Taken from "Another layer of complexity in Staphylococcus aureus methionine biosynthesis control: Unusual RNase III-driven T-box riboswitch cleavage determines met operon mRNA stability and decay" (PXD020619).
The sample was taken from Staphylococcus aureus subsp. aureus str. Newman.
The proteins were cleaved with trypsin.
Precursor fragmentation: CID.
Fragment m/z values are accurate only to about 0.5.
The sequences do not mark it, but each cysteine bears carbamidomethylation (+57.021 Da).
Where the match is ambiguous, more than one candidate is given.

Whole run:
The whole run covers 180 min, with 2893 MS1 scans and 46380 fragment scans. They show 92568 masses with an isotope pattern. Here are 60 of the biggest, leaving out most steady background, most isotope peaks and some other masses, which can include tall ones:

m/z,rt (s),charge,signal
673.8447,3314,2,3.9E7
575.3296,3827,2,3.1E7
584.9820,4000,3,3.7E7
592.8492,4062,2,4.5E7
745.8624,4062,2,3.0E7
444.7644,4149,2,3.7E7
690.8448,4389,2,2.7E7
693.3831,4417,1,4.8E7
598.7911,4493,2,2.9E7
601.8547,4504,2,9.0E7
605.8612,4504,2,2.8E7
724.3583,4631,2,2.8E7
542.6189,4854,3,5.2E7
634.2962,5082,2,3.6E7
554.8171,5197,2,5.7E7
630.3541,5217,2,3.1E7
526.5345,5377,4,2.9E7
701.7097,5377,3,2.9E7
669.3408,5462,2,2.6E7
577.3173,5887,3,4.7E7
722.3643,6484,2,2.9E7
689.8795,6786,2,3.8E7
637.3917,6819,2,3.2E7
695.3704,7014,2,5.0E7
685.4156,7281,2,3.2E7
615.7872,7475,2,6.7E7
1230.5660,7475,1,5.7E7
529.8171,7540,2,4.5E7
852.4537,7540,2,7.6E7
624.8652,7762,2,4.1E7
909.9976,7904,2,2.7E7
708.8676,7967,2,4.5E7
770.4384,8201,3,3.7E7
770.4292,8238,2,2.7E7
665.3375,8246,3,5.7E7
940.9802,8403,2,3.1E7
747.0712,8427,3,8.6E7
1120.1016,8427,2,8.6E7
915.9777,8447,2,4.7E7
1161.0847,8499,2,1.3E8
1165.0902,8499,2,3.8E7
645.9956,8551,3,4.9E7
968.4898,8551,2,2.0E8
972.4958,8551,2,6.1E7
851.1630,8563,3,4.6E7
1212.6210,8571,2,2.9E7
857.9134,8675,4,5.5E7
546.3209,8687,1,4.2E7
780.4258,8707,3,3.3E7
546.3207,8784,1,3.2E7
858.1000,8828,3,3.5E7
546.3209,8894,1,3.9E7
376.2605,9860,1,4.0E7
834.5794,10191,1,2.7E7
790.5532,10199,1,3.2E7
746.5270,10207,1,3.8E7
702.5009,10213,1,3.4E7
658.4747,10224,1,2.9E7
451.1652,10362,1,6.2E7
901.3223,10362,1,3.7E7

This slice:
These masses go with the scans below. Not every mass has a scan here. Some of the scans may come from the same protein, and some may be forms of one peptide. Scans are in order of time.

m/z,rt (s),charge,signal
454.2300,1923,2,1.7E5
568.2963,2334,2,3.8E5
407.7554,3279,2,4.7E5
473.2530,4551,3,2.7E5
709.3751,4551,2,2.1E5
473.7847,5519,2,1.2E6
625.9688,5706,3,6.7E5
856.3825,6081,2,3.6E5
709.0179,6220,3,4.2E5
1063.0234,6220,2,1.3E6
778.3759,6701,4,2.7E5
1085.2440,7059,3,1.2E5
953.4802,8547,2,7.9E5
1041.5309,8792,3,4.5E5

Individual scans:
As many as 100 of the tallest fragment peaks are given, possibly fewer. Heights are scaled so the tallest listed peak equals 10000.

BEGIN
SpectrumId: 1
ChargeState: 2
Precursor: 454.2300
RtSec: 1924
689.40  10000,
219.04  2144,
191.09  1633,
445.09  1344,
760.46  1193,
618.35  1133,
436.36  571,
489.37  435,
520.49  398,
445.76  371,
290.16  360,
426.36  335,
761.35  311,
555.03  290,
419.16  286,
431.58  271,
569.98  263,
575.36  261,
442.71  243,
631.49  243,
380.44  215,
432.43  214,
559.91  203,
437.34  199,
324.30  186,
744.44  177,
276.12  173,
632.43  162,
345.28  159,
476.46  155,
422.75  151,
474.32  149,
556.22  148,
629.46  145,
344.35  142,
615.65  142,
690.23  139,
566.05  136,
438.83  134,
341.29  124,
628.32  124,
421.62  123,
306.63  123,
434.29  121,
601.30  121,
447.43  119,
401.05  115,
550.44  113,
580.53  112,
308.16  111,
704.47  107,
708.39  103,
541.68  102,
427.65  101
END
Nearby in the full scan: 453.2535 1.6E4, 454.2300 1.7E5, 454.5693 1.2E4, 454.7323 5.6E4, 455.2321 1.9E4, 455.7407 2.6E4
Sequence: FAAENVEK
Conf.: firm
Assigned peaks: 191.09 a2, 219.04 b2, 290.16 b3, 419.16 b4, 445.09 precursor-H2O++, 489.37 y4, 618.35 y5, 689.40 y6, 690.23 y6 iso1, 760.46 y7, 761.35 b7

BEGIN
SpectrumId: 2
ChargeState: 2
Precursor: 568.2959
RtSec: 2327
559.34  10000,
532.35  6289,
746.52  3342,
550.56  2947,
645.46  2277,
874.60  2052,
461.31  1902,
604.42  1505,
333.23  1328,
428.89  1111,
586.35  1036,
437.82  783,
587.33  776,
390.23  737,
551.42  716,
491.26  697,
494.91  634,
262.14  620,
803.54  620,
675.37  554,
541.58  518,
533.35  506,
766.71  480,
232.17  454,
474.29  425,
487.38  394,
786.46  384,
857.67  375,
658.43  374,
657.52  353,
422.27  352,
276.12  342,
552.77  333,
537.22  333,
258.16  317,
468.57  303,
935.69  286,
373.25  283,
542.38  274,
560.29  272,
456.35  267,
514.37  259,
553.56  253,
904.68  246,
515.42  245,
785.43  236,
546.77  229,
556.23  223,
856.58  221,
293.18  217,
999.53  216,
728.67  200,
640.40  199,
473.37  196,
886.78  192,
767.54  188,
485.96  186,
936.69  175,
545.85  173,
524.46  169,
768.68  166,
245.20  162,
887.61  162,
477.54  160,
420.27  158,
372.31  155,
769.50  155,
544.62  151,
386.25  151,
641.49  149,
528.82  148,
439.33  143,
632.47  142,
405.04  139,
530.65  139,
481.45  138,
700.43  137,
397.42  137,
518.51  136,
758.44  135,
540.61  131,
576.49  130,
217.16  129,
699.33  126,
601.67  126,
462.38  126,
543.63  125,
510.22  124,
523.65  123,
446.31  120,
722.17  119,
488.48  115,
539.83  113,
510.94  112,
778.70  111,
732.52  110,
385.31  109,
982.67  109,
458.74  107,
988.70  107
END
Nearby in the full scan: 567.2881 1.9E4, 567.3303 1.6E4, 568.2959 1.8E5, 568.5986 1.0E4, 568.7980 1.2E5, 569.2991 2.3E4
Sequence: FNQTLAQTGR
Conf.: firm
Assigned peaks: 232.17 y2, 262.14 b2, 333.23 y3, 373.25 b3-NH3, 390.23 b3, 428.89 y8-H2O++, 437.82 y8++, 461.31 y4, 462.38 y4 iso1, 474.29 b4-NH3, 491.26 b4, 494.91 y9++, 514.37 y5-H2O, 532.35 y5, 533.35 y5 iso1, 559.34 precursor-H2O++, 586.35 b5-H2O, 604.42 b5, 645.46 y6, 658.43 b6-NH3, 675.37 b6, 746.52 y7, 785.43 b7-H2O, 786.46 b7-NH3, 803.54 b7, 856.58 y8-H2O, 874.60 y8

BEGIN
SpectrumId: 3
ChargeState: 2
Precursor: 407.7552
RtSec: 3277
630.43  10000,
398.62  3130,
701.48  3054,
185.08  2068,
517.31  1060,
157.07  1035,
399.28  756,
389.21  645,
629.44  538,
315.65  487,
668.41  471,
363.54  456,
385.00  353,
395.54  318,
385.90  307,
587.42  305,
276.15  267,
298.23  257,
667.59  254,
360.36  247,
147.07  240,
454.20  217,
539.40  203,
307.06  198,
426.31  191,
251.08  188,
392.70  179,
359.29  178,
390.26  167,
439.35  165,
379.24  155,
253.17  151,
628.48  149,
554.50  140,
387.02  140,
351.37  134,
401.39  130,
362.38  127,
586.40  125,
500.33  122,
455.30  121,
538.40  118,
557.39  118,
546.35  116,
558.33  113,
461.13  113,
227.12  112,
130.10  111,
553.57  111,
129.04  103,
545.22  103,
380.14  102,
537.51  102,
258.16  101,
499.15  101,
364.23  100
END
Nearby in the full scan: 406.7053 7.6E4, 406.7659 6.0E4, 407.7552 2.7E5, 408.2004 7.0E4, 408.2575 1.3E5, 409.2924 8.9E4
Sequence: IALQLEK
Conf.: firm
Assigned peaks: 147.07 y1, 157.07 a2, 185.08 b2, 276.15 y2, 298.23 b3, 315.65 y5++, 389.21 y3, 390.26 y3 iso1, 398.62 precursor-H2O++, 517.31 y4, 539.40 b5, 630.43 y5, 668.41 b6, 701.48 y6

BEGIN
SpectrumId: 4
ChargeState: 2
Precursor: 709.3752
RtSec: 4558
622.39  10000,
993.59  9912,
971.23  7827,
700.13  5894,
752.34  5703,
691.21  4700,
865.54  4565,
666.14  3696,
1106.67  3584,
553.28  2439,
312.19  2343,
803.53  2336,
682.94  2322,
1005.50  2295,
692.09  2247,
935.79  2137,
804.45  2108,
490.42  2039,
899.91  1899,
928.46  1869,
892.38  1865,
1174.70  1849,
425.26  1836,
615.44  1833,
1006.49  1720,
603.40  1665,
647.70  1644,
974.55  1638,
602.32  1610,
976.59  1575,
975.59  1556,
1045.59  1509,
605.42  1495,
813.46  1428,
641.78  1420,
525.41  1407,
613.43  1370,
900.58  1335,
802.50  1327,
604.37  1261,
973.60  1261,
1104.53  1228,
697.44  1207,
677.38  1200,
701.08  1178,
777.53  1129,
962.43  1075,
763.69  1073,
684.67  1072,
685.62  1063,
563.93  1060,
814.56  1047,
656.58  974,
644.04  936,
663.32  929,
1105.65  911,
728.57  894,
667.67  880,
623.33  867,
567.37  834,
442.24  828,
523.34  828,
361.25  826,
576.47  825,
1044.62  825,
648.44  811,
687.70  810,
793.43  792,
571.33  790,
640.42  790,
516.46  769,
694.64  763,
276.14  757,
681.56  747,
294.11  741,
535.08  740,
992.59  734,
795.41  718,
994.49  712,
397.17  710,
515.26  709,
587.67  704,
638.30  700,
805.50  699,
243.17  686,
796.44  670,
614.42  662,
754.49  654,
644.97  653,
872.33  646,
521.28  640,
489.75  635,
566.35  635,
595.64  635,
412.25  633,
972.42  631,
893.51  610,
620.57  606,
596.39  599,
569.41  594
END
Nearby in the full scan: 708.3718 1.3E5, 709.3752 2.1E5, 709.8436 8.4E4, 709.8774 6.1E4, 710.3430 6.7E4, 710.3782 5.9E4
Sequence: SSHIQIFDTTLR
Conf.: firm
Assigned peaks: 294.11 b3-H2O, 312.19 b3, 397.17 a4, 425.26 b4, 490.42 y4, 525.41 a5, 553.28 b5, 605.42 y5, 622.39 y10++ or b11++, 648.44 b6-H2O, 666.14 y11++, 700.13 precursor-H2O++, 752.34 y6, 795.41 b7-H2O, 813.46 b7, 865.54 y7, 928.46 b8, 976.59 y8-NH3, 993.59 y8, 994.49 y8 iso1, 1106.67 y9

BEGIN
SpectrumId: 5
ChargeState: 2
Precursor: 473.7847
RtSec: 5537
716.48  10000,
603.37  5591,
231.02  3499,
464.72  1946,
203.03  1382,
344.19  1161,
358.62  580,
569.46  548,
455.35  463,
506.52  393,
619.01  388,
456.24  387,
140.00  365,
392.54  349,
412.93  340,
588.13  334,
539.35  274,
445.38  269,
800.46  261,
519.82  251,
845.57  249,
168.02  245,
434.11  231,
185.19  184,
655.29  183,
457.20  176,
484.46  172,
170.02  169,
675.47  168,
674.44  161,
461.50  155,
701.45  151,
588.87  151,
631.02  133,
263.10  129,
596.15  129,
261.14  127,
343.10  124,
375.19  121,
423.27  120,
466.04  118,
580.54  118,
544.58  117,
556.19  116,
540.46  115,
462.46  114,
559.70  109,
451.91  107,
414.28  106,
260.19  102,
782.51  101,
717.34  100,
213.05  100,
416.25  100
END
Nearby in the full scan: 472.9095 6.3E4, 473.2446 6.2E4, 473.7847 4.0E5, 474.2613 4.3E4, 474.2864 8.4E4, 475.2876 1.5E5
Sequence: TELPFLVK
Conf.: firm
Assigned peaks: 203.03 a2, 231.02 b2, 344.19 b3, 464.72 precursor-H2O++, 603.37 y5, 716.48 y6, 717.34 y6 iso1, 800.46 b7, 845.57 y7

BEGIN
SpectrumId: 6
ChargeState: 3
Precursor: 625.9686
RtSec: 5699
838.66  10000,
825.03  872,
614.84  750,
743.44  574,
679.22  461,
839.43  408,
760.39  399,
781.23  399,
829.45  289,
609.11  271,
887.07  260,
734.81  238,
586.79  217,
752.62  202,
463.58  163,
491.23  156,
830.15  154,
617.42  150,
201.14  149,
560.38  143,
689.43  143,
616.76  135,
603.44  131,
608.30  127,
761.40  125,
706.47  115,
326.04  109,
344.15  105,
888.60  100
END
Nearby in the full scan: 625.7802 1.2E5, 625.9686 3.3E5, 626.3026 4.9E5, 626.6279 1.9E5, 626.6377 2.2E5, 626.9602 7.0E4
Sequence: TVN(+0.98)GFGIDHDILQASCK
Conf.: tentative
Next best: TVNGFGIDHDILQ(+0.98)ASCK - speculative
The doubt is over which residue is modified.
Assigned peaks, assuming the first: 679.22 y12++, 743.44 y13-H2O++, 752.62 y13++, 781.23 y14++, 829.45 y15-H2O++, 838.66 y15++

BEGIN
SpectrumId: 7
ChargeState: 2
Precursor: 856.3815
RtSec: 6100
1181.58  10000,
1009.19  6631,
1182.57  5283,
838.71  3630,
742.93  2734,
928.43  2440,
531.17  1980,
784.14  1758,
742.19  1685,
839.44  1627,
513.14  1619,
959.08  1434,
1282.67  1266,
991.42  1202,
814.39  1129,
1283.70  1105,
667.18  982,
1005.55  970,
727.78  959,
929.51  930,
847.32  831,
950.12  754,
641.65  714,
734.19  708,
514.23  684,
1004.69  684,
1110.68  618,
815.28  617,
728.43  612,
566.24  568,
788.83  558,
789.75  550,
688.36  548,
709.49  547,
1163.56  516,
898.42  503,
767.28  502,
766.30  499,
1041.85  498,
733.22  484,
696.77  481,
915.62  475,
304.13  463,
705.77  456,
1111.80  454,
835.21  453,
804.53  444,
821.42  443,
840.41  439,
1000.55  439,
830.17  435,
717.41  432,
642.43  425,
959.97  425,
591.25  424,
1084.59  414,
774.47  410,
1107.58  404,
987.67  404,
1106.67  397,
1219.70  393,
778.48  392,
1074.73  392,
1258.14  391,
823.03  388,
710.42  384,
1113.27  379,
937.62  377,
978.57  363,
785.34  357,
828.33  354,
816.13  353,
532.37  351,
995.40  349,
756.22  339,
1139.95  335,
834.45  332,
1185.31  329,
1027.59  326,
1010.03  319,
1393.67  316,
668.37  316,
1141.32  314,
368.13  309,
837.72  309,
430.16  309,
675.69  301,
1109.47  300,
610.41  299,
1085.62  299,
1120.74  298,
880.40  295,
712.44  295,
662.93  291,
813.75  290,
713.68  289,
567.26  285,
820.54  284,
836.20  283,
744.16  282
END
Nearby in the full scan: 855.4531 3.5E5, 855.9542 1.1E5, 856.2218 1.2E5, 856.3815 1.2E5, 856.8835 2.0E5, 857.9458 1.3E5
Sequence: DGEQTPGVNFTFDER
Conf.: firm
Assigned peaks: 304.13 y2, 430.16 b4, 513.14 b5-H2O, 531.17 b5, 532.37 b5 iso1, 566.24 y4, 567.26 y4 iso1, 667.18 y5 or b7-H2O, 766.30 b8-H2O, 767.28 b8-NH3, 814.39 y6, 815.28 y6 iso1, 847.32 precursor-H2O++, 880.40 b9-H2O, 898.42 b9, 928.43 y7, 929.51 y7 iso1, 1084.59 y9, 1085.62 y9 iso1, 1163.56 y10-H2O, 1181.58 y10, 1182.57 y10 iso1, 1282.67 y11, 1283.70 y11 iso1, 1393.67 y12-NH3

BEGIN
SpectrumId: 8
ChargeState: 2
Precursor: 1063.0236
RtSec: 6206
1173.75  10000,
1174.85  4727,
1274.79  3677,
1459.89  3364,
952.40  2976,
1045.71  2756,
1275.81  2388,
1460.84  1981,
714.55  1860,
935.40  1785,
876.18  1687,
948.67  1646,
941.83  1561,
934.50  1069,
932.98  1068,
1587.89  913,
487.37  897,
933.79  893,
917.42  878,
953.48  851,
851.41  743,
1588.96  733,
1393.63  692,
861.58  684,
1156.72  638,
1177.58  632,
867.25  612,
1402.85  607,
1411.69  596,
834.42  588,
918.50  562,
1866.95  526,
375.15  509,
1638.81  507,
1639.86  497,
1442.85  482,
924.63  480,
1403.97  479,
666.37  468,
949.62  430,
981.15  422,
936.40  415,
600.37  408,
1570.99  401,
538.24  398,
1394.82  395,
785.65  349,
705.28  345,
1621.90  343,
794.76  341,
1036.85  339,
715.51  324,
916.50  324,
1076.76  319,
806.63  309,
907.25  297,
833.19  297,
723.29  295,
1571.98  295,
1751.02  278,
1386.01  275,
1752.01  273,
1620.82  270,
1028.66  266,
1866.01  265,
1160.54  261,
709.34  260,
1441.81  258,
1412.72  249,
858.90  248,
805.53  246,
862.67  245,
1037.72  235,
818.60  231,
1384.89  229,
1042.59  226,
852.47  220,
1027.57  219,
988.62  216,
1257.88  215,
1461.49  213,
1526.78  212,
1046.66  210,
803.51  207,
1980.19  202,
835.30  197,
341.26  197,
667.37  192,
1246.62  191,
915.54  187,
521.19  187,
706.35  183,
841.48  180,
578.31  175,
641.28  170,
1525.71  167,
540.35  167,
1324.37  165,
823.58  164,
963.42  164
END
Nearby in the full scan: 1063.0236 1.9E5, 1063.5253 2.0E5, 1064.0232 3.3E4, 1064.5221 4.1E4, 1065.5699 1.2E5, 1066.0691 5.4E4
Sequence: NEMYQGQTPQSFNINLLK
Conf.: firm
Assigned peaks: 375.15 b3, 487.37 y4, 521.19 b4-NH3, 538.24 b4, 600.37 y5, 666.37 b5, 667.37 b5 iso1, 705.28 b6-H2O, 714.55 y6, 715.51 y6 iso1, 723.29 b6, 834.42 b7-NH3, 835.30 b7-NH3 iso1, 851.41 b7, 852.47 b7 iso1, 861.58 y7, 862.67 y7 iso1, 876.18 y15++, 934.50 b8-H2O, 935.40 b8-NH3, 936.40 b8-NH3 iso1, 941.83 y16++, 948.67 y8, 949.62 y8 iso1, 952.40 b8, 953.48 b8 iso1, 1076.76 y9, 1156.72 y10-NH3, 1160.54 b10-NH3, 1173.75 y10, 1174.85 y10 iso1, 1177.58 b10, 1246.62 b11-H2O, 1274.79 y11, 1275.81 y11 iso1, 1384.89 y12-H2O, 1393.63 b12-H2O, 1394.82 b12-H2O iso1, 1402.85 y12, 1403.97 y12 iso1, 1411.69 b12, 1412.72 b12 iso1, 1441.81 y13-H2O, 1442.85 y13-NH3, 1459.89 y13, 1460.84 y13 iso1, 1525.71 b13, 1570.99 y14-NH3, 1571.98 y14-NH3 iso1, 1587.89 y14, 1588.96 y14 iso1, 1620.82 b14-H2O, 1621.90 b14-NH3, 1638.81 b14, 1639.86 b14 iso1, 1751.02 y15, 1752.01 y15 iso1, 1866.01 b16

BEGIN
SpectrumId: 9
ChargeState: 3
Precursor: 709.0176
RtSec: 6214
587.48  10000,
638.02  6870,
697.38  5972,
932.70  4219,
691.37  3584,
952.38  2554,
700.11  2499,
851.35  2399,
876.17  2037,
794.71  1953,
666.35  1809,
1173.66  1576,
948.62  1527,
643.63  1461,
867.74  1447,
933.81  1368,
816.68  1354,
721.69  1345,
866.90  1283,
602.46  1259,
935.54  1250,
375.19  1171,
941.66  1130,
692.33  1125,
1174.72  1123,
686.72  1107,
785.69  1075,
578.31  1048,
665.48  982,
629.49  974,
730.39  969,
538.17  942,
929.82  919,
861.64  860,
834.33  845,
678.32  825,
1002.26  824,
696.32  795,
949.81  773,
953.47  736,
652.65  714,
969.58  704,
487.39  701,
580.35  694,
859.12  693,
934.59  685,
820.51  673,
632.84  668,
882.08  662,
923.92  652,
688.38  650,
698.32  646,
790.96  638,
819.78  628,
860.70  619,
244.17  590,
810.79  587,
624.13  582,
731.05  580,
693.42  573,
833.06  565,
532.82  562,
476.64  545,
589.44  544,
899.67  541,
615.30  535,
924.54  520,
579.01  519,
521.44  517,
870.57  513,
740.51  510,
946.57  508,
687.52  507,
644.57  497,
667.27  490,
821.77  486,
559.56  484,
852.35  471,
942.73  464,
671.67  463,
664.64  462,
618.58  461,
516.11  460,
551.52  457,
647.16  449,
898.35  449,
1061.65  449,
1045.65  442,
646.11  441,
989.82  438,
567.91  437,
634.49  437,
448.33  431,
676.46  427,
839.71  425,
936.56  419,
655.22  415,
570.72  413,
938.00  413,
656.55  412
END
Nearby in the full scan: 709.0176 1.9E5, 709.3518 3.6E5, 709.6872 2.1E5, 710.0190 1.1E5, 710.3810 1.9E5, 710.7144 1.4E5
The same neutral mass as scan 8, at another charge and at about the same time. Recurring here: that scan's b7, b8, y4, y7, y8, y10, y15++ and y16++.
Sequence: NEMYQGQTPQSFNINLLK
Conf.: firm
Assigned peaks: 375.19 b3, 487.39 y4, 538.17 b4, 578.31 y10-H2O++, 587.48 y10++, 632.84 b11++, 638.02 y11++, 666.35 b5, 667.27 b5 iso1, 697.38 b12-H2O++, 730.39 y13++, 785.69 y14-H2O++, 794.71 y14++, 834.33 b7-NH3, 851.35 b7, 852.35 b7 iso1, 861.64 y7, 876.17 y15++, 941.66 y16++, 948.62 y8, 949.81 y8 iso1, 952.38 b8, 953.47 b8 iso1, 1173.66 y10, 1174.72 y10 iso1

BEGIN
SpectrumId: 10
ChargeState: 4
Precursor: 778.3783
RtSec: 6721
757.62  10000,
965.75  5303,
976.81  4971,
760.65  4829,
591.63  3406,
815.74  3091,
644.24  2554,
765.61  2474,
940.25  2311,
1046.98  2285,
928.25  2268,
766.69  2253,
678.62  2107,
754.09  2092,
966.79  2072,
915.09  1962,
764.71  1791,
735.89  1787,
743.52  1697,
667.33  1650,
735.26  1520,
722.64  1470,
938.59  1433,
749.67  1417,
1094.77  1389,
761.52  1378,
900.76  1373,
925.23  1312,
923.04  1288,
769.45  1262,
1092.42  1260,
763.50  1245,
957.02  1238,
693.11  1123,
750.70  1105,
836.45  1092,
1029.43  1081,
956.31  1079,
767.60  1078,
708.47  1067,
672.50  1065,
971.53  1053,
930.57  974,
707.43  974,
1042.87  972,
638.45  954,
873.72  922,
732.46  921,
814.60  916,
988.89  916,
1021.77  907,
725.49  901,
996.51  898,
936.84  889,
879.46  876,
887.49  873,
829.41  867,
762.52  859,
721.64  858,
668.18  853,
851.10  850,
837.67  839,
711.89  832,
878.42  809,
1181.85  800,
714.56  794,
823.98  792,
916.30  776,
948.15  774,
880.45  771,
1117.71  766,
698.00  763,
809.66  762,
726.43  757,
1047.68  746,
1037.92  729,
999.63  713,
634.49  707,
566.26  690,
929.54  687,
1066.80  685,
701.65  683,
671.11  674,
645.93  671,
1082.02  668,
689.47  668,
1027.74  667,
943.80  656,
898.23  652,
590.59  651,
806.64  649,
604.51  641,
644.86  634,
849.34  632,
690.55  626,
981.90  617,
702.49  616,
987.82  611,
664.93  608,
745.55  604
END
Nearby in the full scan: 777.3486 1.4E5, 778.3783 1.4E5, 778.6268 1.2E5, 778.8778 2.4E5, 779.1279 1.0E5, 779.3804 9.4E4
Sequence: SSHIQIFDTTLRDGEQTPGVNFTFDER
Conf.: firm
Assigned peaks: 591.63 y10++, 667.33 y5, 668.18 y5 iso1, 757.62 b13++, 815.74 y21+++ or b22+++, 851.10 b15++, 915.09 b16++, 928.25 y7 or b8, 965.75 b17++, 1029.43 b9

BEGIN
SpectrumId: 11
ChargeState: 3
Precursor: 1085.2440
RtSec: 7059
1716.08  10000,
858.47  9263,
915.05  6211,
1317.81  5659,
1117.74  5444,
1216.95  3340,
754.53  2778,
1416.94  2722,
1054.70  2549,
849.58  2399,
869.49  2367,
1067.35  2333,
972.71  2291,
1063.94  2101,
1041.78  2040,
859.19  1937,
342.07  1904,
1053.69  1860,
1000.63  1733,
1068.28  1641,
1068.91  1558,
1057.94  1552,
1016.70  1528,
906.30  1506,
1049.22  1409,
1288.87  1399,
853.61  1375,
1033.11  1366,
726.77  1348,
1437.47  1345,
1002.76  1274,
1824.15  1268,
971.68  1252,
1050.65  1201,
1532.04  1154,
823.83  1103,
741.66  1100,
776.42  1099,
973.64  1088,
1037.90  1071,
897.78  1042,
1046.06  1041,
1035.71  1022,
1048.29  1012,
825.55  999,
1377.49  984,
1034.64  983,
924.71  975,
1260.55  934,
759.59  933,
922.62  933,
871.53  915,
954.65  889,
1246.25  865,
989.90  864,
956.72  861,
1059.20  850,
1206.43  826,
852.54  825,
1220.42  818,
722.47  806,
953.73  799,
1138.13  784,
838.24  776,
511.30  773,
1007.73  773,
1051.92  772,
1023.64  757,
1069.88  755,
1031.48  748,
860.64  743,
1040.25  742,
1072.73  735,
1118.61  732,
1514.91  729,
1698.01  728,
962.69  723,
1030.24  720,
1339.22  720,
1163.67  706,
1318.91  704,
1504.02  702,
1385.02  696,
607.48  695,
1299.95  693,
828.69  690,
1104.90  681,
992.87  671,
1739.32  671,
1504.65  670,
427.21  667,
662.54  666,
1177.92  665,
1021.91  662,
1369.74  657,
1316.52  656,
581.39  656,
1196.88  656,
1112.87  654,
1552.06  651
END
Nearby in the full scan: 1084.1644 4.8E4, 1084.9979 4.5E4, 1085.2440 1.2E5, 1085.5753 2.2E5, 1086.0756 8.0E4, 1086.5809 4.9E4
Sequence: no confident match

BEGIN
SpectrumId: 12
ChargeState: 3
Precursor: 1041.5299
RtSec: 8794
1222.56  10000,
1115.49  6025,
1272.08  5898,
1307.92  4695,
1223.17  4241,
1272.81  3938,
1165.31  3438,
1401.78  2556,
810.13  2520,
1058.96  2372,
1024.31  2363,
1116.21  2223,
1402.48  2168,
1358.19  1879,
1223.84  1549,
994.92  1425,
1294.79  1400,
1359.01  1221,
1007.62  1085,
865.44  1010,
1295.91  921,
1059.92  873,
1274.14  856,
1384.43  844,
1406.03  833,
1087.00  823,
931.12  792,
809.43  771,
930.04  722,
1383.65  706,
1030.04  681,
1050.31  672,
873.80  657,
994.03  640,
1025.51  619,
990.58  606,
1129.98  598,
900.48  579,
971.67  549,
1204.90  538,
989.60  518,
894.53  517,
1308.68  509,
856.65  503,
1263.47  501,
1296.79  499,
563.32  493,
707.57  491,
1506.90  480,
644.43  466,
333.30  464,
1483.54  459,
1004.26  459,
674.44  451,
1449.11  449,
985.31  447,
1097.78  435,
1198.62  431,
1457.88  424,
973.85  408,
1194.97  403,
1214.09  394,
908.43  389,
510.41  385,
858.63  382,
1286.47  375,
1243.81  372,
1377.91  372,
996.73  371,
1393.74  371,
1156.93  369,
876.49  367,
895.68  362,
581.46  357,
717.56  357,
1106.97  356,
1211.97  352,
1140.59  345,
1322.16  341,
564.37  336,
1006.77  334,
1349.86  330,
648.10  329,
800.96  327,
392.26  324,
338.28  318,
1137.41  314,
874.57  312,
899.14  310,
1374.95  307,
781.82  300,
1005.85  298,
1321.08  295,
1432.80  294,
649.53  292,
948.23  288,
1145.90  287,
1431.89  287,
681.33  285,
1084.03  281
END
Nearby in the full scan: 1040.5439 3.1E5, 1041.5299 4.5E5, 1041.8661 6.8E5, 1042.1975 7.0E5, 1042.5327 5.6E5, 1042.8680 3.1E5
Sequence: TGYSTAVDVLEQLQGEHPIIDYILEYR
Conf.: firm
Assigned peaks: 338.28 y2, 894.53 b9, 895.68 b9 iso1, 930.04 y15++, 994.03 y16++, 1007.62 b10, 1058.96 y17++, 1115.49 y18++, 1222.56 y20++, 1272.08 b23++ or y21++, 1294.79 y10, 1295.91 y10 iso1, 1358.19 y23++, 1384.43 b25-H2O++, 1431.89 y11, 1432.80 y11 iso1

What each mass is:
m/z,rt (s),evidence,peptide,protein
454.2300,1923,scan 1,FAAENVEK,leuA
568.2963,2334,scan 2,FNQTLAQTGR,polA
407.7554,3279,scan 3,IALQLEK,leuA
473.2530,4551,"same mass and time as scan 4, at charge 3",SSHIQIFDTTLR,leuA
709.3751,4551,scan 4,SSHIQIFDTTLR,leuA
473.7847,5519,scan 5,TELPFLVK,leuA
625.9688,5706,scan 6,TVN(+0.98)GFGIDHDILQASCK (only a guess),"leuA, if the peptide is right"
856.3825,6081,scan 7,DGEQTPGVNFTFDER,leuA
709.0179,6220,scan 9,NEMYQGQTPQSFNINLLK,tarI1
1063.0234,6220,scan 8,NEMYQGQTPQSFNINLLK,tarI1
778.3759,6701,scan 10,SSHIQIFDTTLRDGEQTPGVNFTFDER,leuA
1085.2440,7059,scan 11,unknown,-
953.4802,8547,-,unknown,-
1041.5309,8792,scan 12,TGYSTAVDVLEQLQGEHPIIDYILEYR,polA

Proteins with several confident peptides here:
- Scans 1, 3, 4, 5, 7 and 10: 6 peptides of 2-isopropylmalate synthase (leuA, A6QIQ3). These scans cover residues 2-28, 31-37, 146-153 and 499-506 of its 509 residues. Scan 6 may belong here too.
- Scans 2 and 12: 2 peptides of DNA polymerase I (polA, A0A0H3K8Y7). These scans cover residues 553-579 and 606-615 of its 876 residues.